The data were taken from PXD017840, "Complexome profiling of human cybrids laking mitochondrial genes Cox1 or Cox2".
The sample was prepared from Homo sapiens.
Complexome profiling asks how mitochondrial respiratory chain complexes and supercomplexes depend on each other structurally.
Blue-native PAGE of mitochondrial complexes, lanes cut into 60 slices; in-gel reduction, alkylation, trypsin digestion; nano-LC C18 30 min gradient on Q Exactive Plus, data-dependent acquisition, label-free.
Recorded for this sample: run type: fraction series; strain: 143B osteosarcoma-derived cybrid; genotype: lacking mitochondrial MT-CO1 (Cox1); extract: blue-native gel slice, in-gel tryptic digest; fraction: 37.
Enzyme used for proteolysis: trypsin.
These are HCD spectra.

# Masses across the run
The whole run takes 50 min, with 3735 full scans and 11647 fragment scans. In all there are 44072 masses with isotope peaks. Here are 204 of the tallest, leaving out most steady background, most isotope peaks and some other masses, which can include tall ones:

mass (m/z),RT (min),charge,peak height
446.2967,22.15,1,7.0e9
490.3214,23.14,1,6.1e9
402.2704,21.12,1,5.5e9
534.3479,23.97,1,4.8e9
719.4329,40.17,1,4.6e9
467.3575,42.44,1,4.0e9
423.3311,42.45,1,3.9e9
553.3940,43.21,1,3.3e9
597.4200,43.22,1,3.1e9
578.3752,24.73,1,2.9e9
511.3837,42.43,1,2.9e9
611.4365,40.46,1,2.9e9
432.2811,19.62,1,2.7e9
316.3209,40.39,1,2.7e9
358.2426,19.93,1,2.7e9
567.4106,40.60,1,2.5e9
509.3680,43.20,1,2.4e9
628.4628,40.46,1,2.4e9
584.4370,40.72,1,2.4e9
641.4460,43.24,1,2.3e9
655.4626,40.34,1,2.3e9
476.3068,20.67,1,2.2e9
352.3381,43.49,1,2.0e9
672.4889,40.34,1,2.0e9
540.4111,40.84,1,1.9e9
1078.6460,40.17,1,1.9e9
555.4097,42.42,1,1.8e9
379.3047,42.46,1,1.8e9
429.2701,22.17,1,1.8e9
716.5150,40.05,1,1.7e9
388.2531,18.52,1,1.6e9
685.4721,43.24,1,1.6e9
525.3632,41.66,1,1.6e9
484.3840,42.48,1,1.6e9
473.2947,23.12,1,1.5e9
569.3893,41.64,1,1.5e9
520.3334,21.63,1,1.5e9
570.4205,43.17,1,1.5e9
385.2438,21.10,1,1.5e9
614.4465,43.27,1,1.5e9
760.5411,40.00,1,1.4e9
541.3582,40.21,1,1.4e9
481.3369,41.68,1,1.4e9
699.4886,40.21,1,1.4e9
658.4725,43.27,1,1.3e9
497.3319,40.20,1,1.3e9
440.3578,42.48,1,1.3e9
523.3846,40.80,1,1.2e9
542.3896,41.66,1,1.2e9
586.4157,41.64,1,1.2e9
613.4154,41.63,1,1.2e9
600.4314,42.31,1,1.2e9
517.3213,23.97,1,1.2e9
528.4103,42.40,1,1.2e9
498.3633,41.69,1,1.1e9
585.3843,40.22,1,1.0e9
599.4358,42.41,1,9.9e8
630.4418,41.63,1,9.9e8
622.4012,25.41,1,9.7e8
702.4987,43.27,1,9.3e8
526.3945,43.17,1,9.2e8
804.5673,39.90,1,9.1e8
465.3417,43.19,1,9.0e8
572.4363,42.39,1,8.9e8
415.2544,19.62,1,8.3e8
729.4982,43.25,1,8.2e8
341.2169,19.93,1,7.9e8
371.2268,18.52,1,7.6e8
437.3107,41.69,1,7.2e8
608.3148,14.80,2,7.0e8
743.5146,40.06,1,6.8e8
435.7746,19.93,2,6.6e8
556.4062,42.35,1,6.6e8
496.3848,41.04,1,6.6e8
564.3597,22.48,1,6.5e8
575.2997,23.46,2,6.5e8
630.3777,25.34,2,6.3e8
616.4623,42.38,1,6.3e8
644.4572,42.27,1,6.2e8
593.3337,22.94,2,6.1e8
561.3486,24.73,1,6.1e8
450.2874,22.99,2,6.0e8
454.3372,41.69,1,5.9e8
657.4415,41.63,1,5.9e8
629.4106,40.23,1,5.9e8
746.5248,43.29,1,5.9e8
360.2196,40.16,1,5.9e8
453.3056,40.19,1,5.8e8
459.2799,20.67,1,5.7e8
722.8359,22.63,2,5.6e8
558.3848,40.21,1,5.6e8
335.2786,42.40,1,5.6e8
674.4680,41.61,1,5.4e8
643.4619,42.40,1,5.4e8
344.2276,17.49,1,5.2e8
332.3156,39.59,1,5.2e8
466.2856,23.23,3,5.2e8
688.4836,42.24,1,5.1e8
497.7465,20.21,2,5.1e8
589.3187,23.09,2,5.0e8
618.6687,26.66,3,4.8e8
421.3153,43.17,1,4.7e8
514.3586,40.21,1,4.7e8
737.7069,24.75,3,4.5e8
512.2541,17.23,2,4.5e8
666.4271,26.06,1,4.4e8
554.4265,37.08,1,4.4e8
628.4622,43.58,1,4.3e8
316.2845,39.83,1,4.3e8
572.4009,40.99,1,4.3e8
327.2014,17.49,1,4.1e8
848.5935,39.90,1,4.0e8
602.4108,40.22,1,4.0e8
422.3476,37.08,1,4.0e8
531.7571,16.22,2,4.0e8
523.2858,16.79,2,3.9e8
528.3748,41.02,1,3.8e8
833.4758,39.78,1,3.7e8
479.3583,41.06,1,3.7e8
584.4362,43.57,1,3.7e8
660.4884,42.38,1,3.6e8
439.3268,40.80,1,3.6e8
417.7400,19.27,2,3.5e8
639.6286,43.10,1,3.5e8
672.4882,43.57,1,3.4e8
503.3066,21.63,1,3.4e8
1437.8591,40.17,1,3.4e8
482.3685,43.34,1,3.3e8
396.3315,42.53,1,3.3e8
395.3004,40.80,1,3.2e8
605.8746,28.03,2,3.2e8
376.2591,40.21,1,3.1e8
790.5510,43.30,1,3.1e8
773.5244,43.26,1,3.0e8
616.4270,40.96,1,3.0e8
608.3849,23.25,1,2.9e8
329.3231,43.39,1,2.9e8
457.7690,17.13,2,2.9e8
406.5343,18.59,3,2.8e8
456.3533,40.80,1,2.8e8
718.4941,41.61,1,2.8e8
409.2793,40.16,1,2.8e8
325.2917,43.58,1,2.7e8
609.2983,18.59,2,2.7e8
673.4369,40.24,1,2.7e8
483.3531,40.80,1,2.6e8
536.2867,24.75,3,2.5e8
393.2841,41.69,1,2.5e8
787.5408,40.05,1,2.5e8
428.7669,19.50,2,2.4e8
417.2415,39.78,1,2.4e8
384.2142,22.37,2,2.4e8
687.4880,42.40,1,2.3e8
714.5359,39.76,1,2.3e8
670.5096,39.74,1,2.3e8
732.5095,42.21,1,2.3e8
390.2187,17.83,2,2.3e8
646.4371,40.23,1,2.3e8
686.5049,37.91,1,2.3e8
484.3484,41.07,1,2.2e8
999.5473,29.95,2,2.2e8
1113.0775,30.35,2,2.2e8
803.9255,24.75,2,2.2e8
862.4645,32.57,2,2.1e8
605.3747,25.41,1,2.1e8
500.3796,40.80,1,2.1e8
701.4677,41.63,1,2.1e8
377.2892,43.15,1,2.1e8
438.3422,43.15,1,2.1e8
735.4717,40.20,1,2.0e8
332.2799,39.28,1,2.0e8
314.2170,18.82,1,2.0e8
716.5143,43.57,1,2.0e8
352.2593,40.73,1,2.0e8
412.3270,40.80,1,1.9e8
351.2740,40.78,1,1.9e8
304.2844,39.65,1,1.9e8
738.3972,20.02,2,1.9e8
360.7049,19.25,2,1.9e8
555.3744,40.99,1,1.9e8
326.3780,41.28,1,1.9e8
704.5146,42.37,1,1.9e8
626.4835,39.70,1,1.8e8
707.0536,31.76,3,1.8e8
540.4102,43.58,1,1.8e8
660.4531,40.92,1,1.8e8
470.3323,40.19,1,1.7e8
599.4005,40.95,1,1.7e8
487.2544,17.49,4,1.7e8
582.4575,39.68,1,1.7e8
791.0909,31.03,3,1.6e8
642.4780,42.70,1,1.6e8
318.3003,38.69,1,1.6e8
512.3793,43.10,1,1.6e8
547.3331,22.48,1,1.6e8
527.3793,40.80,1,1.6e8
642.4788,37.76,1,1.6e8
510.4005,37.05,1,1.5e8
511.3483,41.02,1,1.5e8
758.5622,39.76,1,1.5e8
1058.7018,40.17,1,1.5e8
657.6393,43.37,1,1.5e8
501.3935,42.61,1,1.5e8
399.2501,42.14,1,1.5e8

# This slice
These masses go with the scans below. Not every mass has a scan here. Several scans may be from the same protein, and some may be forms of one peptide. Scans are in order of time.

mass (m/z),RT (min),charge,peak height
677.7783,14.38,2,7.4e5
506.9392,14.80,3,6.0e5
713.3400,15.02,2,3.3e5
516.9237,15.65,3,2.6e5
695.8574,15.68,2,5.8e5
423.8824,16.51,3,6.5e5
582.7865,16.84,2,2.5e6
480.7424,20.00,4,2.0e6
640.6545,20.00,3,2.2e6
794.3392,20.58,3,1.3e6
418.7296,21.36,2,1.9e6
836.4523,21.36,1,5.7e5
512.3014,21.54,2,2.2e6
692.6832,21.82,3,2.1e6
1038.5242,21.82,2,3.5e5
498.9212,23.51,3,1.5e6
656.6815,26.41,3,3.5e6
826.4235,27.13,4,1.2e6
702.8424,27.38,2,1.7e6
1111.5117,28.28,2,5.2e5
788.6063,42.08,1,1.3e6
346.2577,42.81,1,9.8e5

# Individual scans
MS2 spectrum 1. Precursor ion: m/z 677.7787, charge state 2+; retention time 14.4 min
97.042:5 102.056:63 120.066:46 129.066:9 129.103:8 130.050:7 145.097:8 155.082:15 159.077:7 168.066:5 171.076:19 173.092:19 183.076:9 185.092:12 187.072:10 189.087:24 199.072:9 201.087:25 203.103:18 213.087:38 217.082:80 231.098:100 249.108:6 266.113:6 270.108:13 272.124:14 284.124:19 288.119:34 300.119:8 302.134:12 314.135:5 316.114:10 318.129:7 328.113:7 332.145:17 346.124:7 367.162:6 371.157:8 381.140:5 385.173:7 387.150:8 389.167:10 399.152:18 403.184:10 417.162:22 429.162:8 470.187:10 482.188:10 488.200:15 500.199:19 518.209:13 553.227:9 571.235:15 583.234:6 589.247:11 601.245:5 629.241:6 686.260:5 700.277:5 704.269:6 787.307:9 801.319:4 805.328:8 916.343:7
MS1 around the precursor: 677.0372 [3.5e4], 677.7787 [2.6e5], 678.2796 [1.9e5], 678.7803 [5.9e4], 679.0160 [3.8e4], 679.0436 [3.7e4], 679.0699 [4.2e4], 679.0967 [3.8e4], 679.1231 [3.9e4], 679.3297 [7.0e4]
Proposed peptides:
1. TDAEATDTEATET (secure, 99%)
Protein: Small ribosomal subunit protein bS16m (MRPS16, Q9Y3D3)
Assigned peaks:
* 102.056 = y1-18
* 120.066 = y1
* 145.097 = int AT-28
* 155.082 = int AT-18
* 159.077 = int DA-28
* 173.092 = int AT
* 183.076 = int AE-18
* 187.072 = int DA
* 189.087 = a2
* 199.072 = b2-18
* 201.087 = int AE
* 217.082 = b2
* 231.098 = y2-18
* 249.108 = y2
* 270.108 = b3-18
* 272.124 = int AEA
* 284.124 = int EAT-18
* 288.119 = b3
* 300.119 = int TDT-18
* 302.134 = int EAT
* 316.114 = int DAE
* 318.129 = int TDT
* 328.113 = int DTE-18
* 332.145 = y3-18
* 346.124 = int DTE
* 387.150 = int DAEA
* 389.167 = a4
* 399.152 = b4-18
* 403.184 = y4-18
* 417.162 = b4
* 470.187 = b5-18
* 488.200 = b5
* 571.235 = b6-18
* 589.247 = b6
* 686.260 = b7-18
* 704.269 = b7
* 787.307 = b8-18
* 805.328 = b8

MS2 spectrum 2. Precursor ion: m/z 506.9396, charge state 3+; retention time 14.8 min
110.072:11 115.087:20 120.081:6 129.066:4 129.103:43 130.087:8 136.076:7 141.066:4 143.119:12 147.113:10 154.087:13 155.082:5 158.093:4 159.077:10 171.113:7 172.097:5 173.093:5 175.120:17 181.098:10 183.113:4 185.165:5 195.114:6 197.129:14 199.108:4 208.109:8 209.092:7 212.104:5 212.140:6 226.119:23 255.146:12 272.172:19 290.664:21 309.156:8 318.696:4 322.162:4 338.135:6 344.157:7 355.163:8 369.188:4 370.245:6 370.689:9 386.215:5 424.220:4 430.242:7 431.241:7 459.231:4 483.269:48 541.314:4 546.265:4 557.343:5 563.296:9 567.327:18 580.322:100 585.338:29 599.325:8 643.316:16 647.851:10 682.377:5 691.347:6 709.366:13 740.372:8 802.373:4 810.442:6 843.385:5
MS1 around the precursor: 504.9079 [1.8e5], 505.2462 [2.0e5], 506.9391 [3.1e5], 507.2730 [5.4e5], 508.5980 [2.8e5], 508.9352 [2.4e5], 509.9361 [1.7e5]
Proposed peptides:
1. KLQGGTPQEPPNPR (secure, 99%)
Protein: Kinesin light chain 2 (KLC2, Q9H0B6)
Assigned peaks:
* 141.066 = int GT-18
* 158.093 = y1-17
* 159.077 = int GT
* 171.113 = int TP-28
* 175.120 = y1
* 181.098 = int TP-18
* 195.114 = int PP
* 199.108 = int TP
* 212.104 = int PN
* 226.119 = int PQ
* 255.146 = y2-17
* 272.172 = y2
* 290.664 = y5^2
* 309.156 = int PPN
* 344.157 = int QGGT
* 355.163 = int PQE
* 369.188 = y3-17
* 370.245 = b3
* 386.215 = y3
* 459.231 = y8-17^2
* 483.269 = y4
* 557.343 = a6
* 563.296 = y5-17
* 567.327 = b6-18
* 580.322 = y5
* 585.338 = b6
* 691.347 = y6-18
* 709.366 = y6
* 810.442 = b8

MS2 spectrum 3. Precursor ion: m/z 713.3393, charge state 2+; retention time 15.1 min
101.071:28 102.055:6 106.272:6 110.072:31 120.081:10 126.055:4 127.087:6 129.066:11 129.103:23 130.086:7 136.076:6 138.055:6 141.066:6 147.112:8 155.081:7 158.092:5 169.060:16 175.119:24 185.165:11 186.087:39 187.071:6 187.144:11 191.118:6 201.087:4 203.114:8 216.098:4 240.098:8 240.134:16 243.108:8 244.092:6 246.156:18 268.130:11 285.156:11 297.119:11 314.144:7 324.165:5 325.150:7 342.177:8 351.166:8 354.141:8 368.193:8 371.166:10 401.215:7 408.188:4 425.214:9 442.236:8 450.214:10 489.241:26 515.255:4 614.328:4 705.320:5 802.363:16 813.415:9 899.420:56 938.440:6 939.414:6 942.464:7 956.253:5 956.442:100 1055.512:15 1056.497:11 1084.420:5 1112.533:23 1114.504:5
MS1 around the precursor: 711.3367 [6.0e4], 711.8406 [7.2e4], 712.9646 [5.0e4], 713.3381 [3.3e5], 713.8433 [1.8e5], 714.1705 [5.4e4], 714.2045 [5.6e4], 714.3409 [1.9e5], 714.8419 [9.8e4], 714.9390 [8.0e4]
Proposed peptides:
1. GQQGVGPPTDNEAR (secure, 99%)
Protein: FYVE and coiled-coil domain-containing protein 1 (FYCO1, Q9BQS8)
Assigned peaks:
* 101.071 = Imm-Q
* 102.055 = Imm-E
* 127.087 = int GP-28
* 155.081 = int GP
* 158.092 = a2
* 169.060 = b2-17
* 175.119 = y1
* 186.087 = b2
* 201.087 = int EA
* 216.098 = int NE-28
* 244.092 = int NE
* 246.156 = y2
* 285.156 = int QGV
* 297.119 = b3-17
* 314.144 = b3
* 342.177 = int QGVG
* 354.141 = b4-17
* 371.166 = b4
* 450.214 = y8^2
* 489.241 = y4
* 705.320 = y6
* 802.363 = y7
* 899.420 = y8
* 938.440 = y9-18
* 939.414 = y9-17
* 956.442 = y9
* 1055.512 = y10
* 1112.533 = y11

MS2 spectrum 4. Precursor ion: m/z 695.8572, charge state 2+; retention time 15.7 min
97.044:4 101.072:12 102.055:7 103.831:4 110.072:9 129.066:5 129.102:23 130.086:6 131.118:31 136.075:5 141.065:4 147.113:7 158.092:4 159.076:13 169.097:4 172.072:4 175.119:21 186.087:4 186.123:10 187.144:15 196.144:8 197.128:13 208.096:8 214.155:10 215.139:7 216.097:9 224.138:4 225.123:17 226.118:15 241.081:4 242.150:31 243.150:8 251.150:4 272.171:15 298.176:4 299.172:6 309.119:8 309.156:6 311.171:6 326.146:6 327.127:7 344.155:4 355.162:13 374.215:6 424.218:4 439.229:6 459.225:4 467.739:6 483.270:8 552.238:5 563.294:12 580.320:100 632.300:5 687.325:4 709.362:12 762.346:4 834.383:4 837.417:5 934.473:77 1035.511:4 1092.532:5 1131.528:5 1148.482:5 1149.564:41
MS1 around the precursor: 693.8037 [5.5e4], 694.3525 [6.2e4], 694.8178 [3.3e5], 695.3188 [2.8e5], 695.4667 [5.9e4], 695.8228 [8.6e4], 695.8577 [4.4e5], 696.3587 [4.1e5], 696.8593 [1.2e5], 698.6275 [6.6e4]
Compared with scan 2, the neutral mass is about 128.10 Da lighter. Recurring here: scan 2's y1, y2, y4, y5 and y6. Moved by the same mass: that scan's b3 to 242.150 (b2 here).
Proposed peptides:
1. LQGGTPQEPPNPR (secure, 99%)
Protein: Kinesin light chain 2 (KLC2, Q9H0B6)
Assigned peaks:
* 101.072 = Imm-Q
* 102.055 = Imm-E
* 141.065 = int GT-18
* 158.092 = y1-17
* 159.076 = int GT
* 175.119 = y1
* 186.087 = int QG
* 214.155 = a2
* 216.097 = int GGT
* 224.138 = b2-18
* 225.123 = b2-17
* 226.118 = int PQ
* 242.150 = b2
* 272.171 = y2
* 299.172 = b3
* 309.156 = int PPN
* 344.155 = int QGGT
* 355.162 = int PQE
* 439.229 = b5-18
* 459.225 = y8-17^2
* 467.739 = y8^2
* 483.270 = y4
* 563.294 = y5-17
* 580.320 = y5
* 709.362 = y6
* 837.417 = y7
* 934.473 = y8
* 1035.511 = y9
* 1092.532 = y10
* 1149.564 = y11

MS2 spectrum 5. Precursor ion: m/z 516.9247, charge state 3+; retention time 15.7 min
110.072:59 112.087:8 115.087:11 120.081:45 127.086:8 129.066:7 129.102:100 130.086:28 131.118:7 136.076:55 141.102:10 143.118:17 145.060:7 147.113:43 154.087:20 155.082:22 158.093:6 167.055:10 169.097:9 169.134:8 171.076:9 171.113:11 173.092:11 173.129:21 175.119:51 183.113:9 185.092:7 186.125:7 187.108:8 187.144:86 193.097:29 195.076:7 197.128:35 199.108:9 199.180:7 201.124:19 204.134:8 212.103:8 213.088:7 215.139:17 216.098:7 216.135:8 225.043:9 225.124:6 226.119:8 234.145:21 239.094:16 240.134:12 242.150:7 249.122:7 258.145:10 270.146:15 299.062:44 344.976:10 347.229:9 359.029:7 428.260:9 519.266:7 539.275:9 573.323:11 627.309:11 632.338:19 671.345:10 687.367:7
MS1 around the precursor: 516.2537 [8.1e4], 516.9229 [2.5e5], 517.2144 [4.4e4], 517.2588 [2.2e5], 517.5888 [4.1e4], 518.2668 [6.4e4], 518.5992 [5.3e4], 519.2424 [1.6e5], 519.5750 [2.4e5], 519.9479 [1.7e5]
Proposed peptides:
1. TLQDM[Oxidation]EKNPELSK (secure, 99%)
Protein: Transport and Golgi organization protein 1 homolog (MIA3, Q5JRA6)
Assigned peaks:
* 129.102 = y1-18
* 130.086 = y1-17
* 147.113 = y1
* 187.144 = a2
* 197.128 = b2-18
* 215.139 = b2
* 216.135 = y2-18
* 234.145 = y2
* 347.229 = y3
* 573.323 = y5
* 687.367 = y6

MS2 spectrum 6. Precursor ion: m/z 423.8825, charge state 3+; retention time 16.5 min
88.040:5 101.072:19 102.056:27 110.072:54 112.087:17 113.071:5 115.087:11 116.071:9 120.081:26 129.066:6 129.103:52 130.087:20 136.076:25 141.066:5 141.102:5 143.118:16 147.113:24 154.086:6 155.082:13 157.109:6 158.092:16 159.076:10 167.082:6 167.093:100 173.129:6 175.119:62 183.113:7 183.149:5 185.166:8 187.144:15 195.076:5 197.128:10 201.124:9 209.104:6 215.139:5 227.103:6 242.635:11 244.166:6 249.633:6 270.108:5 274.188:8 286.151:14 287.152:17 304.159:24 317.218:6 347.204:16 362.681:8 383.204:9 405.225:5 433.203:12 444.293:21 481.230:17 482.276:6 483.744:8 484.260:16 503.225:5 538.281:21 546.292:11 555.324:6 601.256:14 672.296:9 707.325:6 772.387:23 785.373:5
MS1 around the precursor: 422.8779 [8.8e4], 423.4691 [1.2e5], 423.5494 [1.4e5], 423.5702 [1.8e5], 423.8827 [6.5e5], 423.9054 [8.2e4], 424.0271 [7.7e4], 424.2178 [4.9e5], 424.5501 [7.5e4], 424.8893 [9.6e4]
Proposed peptides:
1. [Carbamidomethyl]-HFRPELEER (favoured, 75%)
2. H[Carbamidomethyl]FRPELEER (outside chance, 15%)
Same sequence; the site is what is uncertain.
Protein: NADH dehydrogenase [ubiquinone] flavoprotein 1, mitochondrial (NDUFV1, P49821)
Assigned peaks (best match):
* 102.056 = Imm-E
* 110.072 = Imm-H
* 112.087 = Imm-R-17
* 120.081 = Imm-F
* 157.109 = y1-18
* 158.092 = y1-17
* 167.093 = a1
* 175.119 = y1
* 227.103 = int PE
* 249.633 = b3^2
* 286.151 = y2-18
* 304.159 = y2
* 362.681 = b5^2
* 383.204 = int RPE
* 433.203 = y3
* 481.230 = b3-17
* 483.744 = b7^2
* 538.281 = y8^2
* 546.292 = y4
* 707.325 = b5-17
* 772.387 = y6

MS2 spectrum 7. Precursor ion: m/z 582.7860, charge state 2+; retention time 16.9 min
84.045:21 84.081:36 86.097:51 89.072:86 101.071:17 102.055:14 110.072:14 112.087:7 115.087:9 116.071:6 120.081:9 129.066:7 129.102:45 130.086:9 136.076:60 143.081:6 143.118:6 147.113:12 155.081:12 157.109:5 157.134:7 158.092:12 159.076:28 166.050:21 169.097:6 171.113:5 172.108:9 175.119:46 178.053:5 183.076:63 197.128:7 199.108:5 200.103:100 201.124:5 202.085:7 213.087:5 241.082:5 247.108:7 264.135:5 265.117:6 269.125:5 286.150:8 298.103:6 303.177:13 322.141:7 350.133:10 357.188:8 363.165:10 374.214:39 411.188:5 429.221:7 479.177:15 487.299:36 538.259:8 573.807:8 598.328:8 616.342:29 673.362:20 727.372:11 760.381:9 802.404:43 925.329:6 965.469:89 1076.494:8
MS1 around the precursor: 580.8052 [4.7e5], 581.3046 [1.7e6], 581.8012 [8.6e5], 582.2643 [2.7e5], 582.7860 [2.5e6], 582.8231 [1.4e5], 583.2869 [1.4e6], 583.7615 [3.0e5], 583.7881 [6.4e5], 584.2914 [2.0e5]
Proposed peptides:
1. AQYE[Carbamidomethyl]EIAQR (favoured, 65%)
2. AQYEE[Carbamidomethyl]IAQR (outside chance, 10%)
Same sequence; the site is what is uncertain.
Protein: Keratin, type II cytoskeletal 2 epidermal (KRT2, P35908) (or a close relative), a common contaminant, if the peptide is right
Assigned peaks (best match):
* 84.045 = Imm-E-18
* 86.097 = Imm-L/I
* 101.071 = Imm-Q
* 102.055 = Imm-E
* 112.087 = Imm-R-17
* 136.076 = Imm-Y
* 157.109 = y1-18
* 158.092 = y1-17
* 172.108 = a2
* 175.119 = y1
* 183.076 = b2-17
* 200.103 = b2
* 286.150 = y2-17
* 303.177 = y2
* 322.141 = int YE[Carbamidomethyl]-28
* 350.133 = int YE[Carbamidomethyl]
* 357.188 = y3-17
* 363.165 = b3
* 374.214 = y3
* 479.177 = int YE[Carbamidomethyl]E
* 487.299 = y4
* 538.259 = y8-18^2
* 598.328 = y5-18
* 616.342 = y5
* 802.404 = y6
* 965.469 = y7
* 1076.494 = y8-17

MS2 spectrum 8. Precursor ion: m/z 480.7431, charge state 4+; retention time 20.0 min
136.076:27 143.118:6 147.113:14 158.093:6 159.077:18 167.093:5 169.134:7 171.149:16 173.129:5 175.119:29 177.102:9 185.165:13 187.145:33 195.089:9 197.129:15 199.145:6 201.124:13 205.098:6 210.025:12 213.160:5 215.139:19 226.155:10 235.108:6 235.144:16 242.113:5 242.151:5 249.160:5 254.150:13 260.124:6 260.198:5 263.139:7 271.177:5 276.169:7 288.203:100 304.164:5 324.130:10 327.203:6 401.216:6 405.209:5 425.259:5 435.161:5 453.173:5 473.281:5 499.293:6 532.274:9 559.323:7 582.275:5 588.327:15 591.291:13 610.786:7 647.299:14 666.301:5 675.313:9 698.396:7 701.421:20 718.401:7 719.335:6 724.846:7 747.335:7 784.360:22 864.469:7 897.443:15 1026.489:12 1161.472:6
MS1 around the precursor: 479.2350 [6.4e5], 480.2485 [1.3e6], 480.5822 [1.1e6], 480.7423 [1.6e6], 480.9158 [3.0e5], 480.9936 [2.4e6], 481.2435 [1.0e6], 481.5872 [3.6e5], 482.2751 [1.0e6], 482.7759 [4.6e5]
Proposed peptides:
1. TGTIVVEGHELHDEDIR (secure, 99%)
Protein: Isoleucine--tRNA ligase, cytoplasmic (IARS1, P41252)
Assigned peaks:
* 158.093 = y1-17
* 159.077 = b2
* 175.119 = y1
* 242.113 = b3-18
* 260.124 = b3
* 271.177 = y2-17
* 288.203 = y2
* 324.130 = int EGH
* 453.173 = int EGHE
* 532.274 = y4
* 582.275 = y9^2
* 610.786 = y10^2
* 647.299 = y5
* 666.301 = y11-18^2
* 675.313 = y11^2
* 724.846 = y12^2
* 784.360 = y6
* 897.443 = y7
* 1026.489 = y8

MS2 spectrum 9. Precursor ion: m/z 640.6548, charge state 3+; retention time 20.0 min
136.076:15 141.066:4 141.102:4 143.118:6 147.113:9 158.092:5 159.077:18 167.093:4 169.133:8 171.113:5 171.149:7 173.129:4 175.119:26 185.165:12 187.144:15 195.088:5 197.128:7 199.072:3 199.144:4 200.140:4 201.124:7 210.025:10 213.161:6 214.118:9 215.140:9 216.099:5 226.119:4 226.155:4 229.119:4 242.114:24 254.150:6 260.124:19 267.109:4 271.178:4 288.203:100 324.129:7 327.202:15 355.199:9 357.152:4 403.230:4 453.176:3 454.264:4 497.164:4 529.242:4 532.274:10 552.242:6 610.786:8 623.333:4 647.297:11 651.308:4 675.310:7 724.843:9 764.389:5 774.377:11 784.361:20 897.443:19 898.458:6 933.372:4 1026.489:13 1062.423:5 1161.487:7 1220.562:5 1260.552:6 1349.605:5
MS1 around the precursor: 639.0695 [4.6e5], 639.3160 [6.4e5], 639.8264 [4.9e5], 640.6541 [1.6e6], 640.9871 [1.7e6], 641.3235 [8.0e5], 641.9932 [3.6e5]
The same neutral mass as scan 8, in a different charge state and at about the same time. Recurring here: that scan's y4, y5, y6, y7, y8, y10^2, y11^2 and y12^2.
Proposed peptides:
1. TGTIVVEGHELHDEDIR (secure, 99%)
Protein: Isoleucine--tRNA ligase, cytoplasmic (IARS1, P41252)
Assigned peaks:
* 141.066 = b2-18
* 158.092 = y1-17
* 159.077 = b2
* 167.093 = int GH-28
* 171.149 = int VV-28
* 175.119 = y1
* 185.165 = int IV-28
* 187.144 = int TI-28
* 195.088 = int GH
* 197.128 = int TI-18
* 199.144 = int VV
* 201.124 = int VE-28
* 213.161 = int IV
* 215.140 = int TI
* 229.119 = int VE
* 242.114 = b3-18
* 260.124 = b3
* 267.109 = int HE
* 271.178 = y2-17
* 288.203 = y2
* 324.129 = int EGH
* 355.199 = b4-18
* 403.230 = y3
* 453.176 = int EGHE
* 454.264 = b5-18
* 497.164 = int HDED
* 532.274 = y4
* 610.786 = y10^2
* 647.297 = y5
* 675.310 = y11^2
* 724.843 = y12^2
* 774.377 = y13^2
* 784.361 = y6
* 897.443 = y7
* 1026.489 = y8
* 1220.562 = y10
* 1349.605 = y11

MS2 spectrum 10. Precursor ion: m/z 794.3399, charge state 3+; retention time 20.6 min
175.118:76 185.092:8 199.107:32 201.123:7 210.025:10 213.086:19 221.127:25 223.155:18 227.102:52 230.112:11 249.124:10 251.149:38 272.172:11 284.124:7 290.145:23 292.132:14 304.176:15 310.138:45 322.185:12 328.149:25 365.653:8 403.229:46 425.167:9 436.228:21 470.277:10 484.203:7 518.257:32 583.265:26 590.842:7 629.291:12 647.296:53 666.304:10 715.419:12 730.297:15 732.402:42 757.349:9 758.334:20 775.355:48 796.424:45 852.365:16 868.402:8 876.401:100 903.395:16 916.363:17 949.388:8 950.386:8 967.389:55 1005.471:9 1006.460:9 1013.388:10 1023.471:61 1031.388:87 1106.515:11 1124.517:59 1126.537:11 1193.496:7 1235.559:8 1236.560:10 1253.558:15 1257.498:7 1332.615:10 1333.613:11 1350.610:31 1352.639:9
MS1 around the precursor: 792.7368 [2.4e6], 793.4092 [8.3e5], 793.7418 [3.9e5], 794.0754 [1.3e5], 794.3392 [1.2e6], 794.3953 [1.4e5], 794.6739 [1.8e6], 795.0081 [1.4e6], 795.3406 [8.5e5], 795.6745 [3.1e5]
Proposed peptides:
1. HLANM[Oxidation]M[Oxidation]GEDPETFTQEDIDR (secure, 99%)
Protein: Small ribosomal subunit protein uS9m (MRPS9, P82933)
Assigned peaks:
* 175.118 = y1
* 185.092 = int DP-28
* 199.107 = int PE-28
* 213.086 = int DP
* 221.127 = int TF-28
* 223.155 = a2
* 227.102 = int PE
* 230.112 = int TQ
* 249.124 = int TF
* 251.149 = b2
* 290.145 = y2
* 292.132 = b5^2
* 304.176 = b3-18
* 310.138 = int PET-18
* 322.185 = b3
* 328.149 = int PET
* 365.653 = b6^2
* 403.229 = y3
* 436.228 = b4
* 518.257 = y4
* 583.265 = b5
* 629.291 = y5-18
* 647.296 = y5
* 666.304 = b6-64
* 730.297 = b6
* 757.349 = y6-18
* 758.334 = y6-17
* 775.355 = y6
* 852.365 = b8-64
* 876.401 = y7
* 916.363 = b8
* 967.389 = b9-64
* 1023.471 = y8
* 1031.388 = b9
* 1106.515 = y9-18
* 1124.517 = y9
* 1235.559 = y10-18
* 1236.560 = y10-18 13C
* 1253.558 = y10
* 1350.610 = y11

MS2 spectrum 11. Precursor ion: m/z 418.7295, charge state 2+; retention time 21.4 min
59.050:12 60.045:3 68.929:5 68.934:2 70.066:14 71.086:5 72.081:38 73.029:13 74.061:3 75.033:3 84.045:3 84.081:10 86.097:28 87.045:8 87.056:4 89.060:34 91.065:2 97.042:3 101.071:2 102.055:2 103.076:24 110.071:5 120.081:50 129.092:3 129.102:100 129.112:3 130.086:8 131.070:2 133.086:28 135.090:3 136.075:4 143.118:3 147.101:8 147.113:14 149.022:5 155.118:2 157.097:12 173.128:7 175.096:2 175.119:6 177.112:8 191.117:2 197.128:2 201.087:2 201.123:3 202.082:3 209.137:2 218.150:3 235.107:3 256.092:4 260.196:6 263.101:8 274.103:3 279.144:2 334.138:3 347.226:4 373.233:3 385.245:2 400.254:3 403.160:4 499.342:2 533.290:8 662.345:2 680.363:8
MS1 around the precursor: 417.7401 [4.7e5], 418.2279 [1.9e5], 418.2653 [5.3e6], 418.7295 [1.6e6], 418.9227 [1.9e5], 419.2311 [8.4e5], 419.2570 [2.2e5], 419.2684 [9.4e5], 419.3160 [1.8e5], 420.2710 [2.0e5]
Proposed peptides:
1. GVFDASLK (probable, 95%)
Protein: Transmembrane protein 245 (TMEM245, Q9H330)
Assigned peaks:
* 60.045 = Imm-S
* 72.081 = Imm-V
* 84.081 = Imm-K-17
* 86.097 = Imm-L/I
* 120.081 = Imm-F
* 129.102 = a2
* 130.086 = y1-17
* 147.113 = y1
* 157.097 = b2
* 201.123 = y4-17^2
* 235.107 = int FD-28
* 256.092 = int DAS-18
* 260.196 = y2
* 263.101 = int FD
* 274.103 = int DAS
* 334.138 = int FDA
* 347.226 = y3
* 400.254 = y4-18
* 533.290 = y5
* 662.345 = y6-18
* 680.363 = y6

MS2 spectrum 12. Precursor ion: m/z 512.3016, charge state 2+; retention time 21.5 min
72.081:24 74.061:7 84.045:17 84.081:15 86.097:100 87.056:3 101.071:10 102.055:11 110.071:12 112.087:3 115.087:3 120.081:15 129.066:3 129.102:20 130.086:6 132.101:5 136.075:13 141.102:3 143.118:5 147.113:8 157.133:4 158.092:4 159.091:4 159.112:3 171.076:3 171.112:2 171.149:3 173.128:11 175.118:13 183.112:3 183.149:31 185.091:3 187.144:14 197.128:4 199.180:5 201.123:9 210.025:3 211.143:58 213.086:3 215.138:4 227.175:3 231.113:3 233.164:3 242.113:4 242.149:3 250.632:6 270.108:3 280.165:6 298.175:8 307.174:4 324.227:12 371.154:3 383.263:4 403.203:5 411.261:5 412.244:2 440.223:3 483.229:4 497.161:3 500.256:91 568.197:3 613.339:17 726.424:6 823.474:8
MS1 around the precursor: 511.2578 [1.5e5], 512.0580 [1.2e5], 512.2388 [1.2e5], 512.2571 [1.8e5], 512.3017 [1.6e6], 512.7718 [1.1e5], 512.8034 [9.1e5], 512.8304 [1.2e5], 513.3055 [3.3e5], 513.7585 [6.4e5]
Proposed peptides:
1. LSPLLPGGGGR (secure, 99%)
Protein: Melanoma inhibitory activity protein 2 (MIA2, Q96PC5)
Assigned peaks:
* 86.097 = Imm-L/I
* 112.087 = Imm-R-17
* 158.092 = y1-17
* 173.128 = a2
* 175.118 = y1
* 183.112 = b2-18
* 183.149 = int PL-28
* 185.091 = int SP
* 199.180 = int LL-28
* 201.123 = b2
* 211.143 = int PL
* 227.175 = int LL
* 250.632 = y6^2
* 280.165 = b3-18
* 298.175 = b3
* 307.174 = y7^2
* 324.227 = int PLL
* 383.263 = a4
* 403.203 = y5
* 411.261 = b4
* 412.244 = y9^2
* 483.229 = y6-17
* 500.256 = y6
* 613.339 = y7
* 726.424 = y8
* 823.474 = y9

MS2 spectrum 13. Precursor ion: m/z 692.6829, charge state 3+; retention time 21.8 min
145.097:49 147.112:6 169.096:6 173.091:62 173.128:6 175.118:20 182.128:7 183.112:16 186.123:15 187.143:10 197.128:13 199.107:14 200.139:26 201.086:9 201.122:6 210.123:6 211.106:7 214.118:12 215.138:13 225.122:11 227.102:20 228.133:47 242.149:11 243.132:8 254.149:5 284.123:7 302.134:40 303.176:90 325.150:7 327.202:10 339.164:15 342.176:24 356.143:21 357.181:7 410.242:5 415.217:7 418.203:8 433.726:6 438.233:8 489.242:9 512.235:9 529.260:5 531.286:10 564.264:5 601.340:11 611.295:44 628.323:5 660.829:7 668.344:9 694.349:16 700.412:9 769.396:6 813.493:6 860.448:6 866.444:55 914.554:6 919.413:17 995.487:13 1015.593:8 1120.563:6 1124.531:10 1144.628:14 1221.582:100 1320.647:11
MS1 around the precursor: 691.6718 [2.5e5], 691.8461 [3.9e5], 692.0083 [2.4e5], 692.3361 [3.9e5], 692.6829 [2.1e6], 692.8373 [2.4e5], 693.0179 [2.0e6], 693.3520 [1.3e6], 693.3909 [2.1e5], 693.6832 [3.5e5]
Proposed peptides:
1. TAELNVQVPEEPTHLDQR (secure, 99%)
Protein: Transport and Golgi organization protein 1 homolog (MIA3, Q5JRA6)
Assigned peaks:
* 145.097 = a2
* 173.091 = b2
* 175.118 = y1
* 186.123 = int NV-28
* 197.128 = int VP
* 199.107 = int PT
* 200.139 = int LN-28
* 201.086 = int AE
* 214.118 = int NV
* 215.138 = int EL-28
* 225.122 = int EL-18
* 227.102 = int PE
* 228.133 = int LN
* 243.132 = int EL
* 284.123 = b3-18
* 302.134 = b3
* 303.176 = y2
* 327.202 = int LNV
* 342.176 = int NVQ
* 356.143 = int PEE
* 415.217 = b4
* 418.203 = y3
* 433.726 = y7^2
* 489.242 = y8-18^2
* 512.235 = b5-17
* 529.260 = b5
* 531.286 = y4
* 611.295 = y10^2
* 628.323 = b6
* 660.829 = y11^2
* 668.344 = y5
* 769.396 = y6
* 866.444 = y7
* 995.487 = y8
* 1124.531 = y9
* 1221.582 = y10
* 1320.647 = y11

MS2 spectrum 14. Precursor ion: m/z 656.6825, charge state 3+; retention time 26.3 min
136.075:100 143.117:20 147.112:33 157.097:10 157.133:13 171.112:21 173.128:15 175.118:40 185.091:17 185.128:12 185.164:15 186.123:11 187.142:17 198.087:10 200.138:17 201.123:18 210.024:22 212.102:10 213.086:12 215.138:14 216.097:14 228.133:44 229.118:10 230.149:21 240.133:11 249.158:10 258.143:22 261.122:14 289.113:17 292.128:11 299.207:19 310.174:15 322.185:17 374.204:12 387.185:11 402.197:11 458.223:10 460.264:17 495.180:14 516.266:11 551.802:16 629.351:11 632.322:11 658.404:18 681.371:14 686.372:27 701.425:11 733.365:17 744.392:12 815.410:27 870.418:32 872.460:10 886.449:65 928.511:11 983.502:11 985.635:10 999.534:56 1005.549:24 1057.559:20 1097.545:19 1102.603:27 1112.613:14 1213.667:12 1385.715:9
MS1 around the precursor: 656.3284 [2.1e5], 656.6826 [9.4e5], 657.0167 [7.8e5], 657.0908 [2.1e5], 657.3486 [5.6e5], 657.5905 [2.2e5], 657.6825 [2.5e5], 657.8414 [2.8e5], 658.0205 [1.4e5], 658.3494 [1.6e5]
Proposed peptides:
1. SSNLVGVTINIHTGDWVR (secure, 99%)
Protein: ER degradation-enhancing alpha-mannosidase-like protein 3 (EDEM3, Q9BZQ6)
Assigned peaks:
* 175.118 = y1
* 261.122 = a3
* 289.113 = b3
* 374.204 = a4
* 402.197 = b4
* 460.264 = y3
* 733.365 = y6
* 870.418 = y7
* 983.502 = y8
* 1097.545 = y9

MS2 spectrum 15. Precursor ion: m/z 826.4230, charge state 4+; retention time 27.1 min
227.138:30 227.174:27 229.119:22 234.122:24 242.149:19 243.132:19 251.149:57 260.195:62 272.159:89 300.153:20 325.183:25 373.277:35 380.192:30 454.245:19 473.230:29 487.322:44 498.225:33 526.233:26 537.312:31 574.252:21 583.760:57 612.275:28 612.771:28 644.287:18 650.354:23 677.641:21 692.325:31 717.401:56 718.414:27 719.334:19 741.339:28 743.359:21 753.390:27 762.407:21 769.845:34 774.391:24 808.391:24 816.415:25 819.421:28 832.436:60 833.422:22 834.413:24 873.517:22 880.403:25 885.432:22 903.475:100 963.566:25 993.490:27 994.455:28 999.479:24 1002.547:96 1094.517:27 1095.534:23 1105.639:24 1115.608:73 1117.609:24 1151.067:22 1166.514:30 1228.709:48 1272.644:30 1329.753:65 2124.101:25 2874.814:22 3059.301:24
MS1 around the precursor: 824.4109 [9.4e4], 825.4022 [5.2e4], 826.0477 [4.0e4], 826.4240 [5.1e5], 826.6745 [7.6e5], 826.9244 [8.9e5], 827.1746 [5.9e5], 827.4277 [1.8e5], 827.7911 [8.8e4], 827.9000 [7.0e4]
Proposed peptides:
1. TAVIDHHNYDISDLGQH[Carbamidomethyl]TLIVADTENLLK (uncertain, 45%)
2. TAVIDHHNYDISD[Carbamidomethyl]LGQHTLIVADTENLLK (outside chance, 25%)
Same sequence; the site is what is uncertain.
Protein: Dolichyl-diphosphooligosaccharide--protein glycosyltransferase 48 kDa subunit (DDOST, P39656), if the peptide is right
Assigned peaks (best match):
* 227.174 = int LI
* 229.119 = int ID
* 260.195 = y2
* 272.159 = b3
* 373.277 = y3
* 487.322 = y4
* 583.760 = b10^2
* 692.325 = b18^3
* 717.401 = y6
* 741.339 = b13^2
* 774.391 = b7
* 832.436 = y7
* 903.475 = y8
* 1002.547 = y9
* 1094.517 = b19^2
* 1115.608 = y10
* 1151.067 = b20^2
* 1166.514 = b10
* 1228.709 = y11
* 1329.753 = y12

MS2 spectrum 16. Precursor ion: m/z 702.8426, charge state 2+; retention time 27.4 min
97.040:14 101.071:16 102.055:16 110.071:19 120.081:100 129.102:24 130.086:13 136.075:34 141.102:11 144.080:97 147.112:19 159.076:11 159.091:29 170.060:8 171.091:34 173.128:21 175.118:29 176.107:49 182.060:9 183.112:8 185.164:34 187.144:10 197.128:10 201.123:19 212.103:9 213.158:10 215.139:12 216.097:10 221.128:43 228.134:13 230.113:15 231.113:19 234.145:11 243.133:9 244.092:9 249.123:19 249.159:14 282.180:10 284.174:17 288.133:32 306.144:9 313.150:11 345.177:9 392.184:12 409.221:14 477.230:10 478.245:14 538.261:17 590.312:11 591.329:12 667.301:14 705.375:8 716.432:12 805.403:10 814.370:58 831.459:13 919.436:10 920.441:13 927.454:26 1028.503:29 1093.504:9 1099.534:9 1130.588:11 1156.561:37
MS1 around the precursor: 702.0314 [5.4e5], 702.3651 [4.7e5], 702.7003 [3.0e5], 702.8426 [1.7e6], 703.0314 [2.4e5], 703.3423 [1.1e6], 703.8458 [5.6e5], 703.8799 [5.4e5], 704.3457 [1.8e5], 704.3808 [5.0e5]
Proposed peptides:
1. FTGATIFEEYAR (secure, 99%)
Protein: ER degradation-enhancing alpha-mannosidase-like protein 3 (EDEM3, Q9BZQ6)
Assigned peaks:
* 102.055 = Imm-E
* 120.081 = Imm-F
* 136.075 = Imm-Y
* 175.118 = y1
* 212.103 = int TGA-18
* 221.128 = a2
* 230.113 = int TGA
* 231.113 = b2-18
* 249.123 = b2
* 288.133 = b3-18
* 306.144 = b3
* 409.221 = y3
* 538.261 = y4
* 667.301 = y5
* 814.370 = y6
* 927.454 = y7
* 1028.503 = y8
* 1099.534 = y9
* 1156.561 = y10

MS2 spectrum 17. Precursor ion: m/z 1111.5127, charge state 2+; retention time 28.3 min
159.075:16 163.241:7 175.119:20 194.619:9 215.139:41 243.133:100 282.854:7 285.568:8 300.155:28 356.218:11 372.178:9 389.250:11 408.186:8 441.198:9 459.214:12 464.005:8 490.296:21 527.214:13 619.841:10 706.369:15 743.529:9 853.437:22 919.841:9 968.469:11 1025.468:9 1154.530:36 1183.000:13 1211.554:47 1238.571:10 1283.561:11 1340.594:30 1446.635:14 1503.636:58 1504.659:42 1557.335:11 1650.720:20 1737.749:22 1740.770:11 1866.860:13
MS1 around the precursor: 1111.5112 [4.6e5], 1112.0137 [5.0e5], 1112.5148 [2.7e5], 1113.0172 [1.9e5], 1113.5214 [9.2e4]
Proposed peptides:
1. IEIESFYEGE[Carbamidomethyl]DFSETLTR (uncertain, 40%)
2. IEIESFYE[Carbamidomethyl]GEDFSETLTR (outside chance, 30%)
3. IEIESFYEGED[Carbamidomethyl]FSETLTR (outside chance, 20%)
Same sequence; the site is what is uncertain.
Protein: Endoplasmic reticulum chaperone BiP (HSPA5, P11021)
Assigned peaks (best match):
* 175.119 = y1
* 215.139 = a2
* 243.133 = b2
* 356.218 = b3
* 372.178 = int EIE
* 389.250 = y3
* 490.296 = y4
* 527.214 = int ESFY
* 706.369 = y6
* 853.437 = y7
* 968.469 = y8
* 1154.530 = y9
* 1211.554 = y10
* 1340.594 = y11
* 1503.636 = y12
* 1650.720 = y13
* 1737.749 = y14

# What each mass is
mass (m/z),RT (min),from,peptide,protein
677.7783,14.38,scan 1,TDAEATDTEATET,MRPS16
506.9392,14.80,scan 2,KLQGGTPQEPPNPR,KLC2
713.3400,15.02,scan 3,GQQGVGPPTDNEAR,FYCO1
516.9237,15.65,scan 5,TLQDM[Oxidation]EKNPELSK,MIA3
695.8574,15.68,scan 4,LQGGTPQEPPNPR,KLC2
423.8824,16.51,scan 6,[Carbamidomethyl]-HFRPELEER (site uncertain),NDUFV1
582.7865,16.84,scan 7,AQYE[Carbamidomethyl]EIAQR (uncertain),"KRT2 (or a close relative), a contaminant, if the peptide is right"
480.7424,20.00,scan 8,TGTIVVEGHELHDEDIR,IARS1
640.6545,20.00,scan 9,TGTIVVEGHELHDEDIR,IARS1
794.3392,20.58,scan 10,HLANM[Oxidation]M[Oxidation]GEDPETFTQEDIDR,MRPS9
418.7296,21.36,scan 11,GVFDASLK,TMEM245
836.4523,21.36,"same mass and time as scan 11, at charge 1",GVFDASLK,TMEM245
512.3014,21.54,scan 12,LSPLLPGGGGR,MIA2
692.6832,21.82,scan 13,TAELNVQVPEEPTHLDQR,MIA3
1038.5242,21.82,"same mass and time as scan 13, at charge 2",TAELNVQVPEEPTHLDQR,MIA3
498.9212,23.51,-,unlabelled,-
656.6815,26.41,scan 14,SSNLVGVTINIHTGDWVR,EDEM3
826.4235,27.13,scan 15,TAVIDHHNYDISDLGQH[Carbamidomethyl]TLIVADTENLLK (only a guess),"DDOST, if the peptide is right"
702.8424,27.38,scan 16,FTGATIFEEYAR,EDEM3
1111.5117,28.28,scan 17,IEIESFYEGE[Carbamidomethyl]DFSETLTR (site uncertain),HSPA5
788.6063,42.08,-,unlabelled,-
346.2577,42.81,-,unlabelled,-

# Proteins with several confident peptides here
- Scans 2 and 4: 2 peptides of Kinesin light chain 2 (KLC2, Q9H0B6). These scans cover residues 563-576 of its 622 residues.
- Scans 5 and 13: 2 peptides of Transport and Golgi organization protein 1 homolog (MIA3, Q5JRA6). These scans cover residues 161-173 and 1071-1088 of its 1907 residues.
- Scans 14 and 16: 2 peptides of ER degradation-enhancing alpha-mannosidase-like protein 3 (EDEM3, Q9BZQ6). These scans cover residues 242-253 and 266-283 of its 932 residues.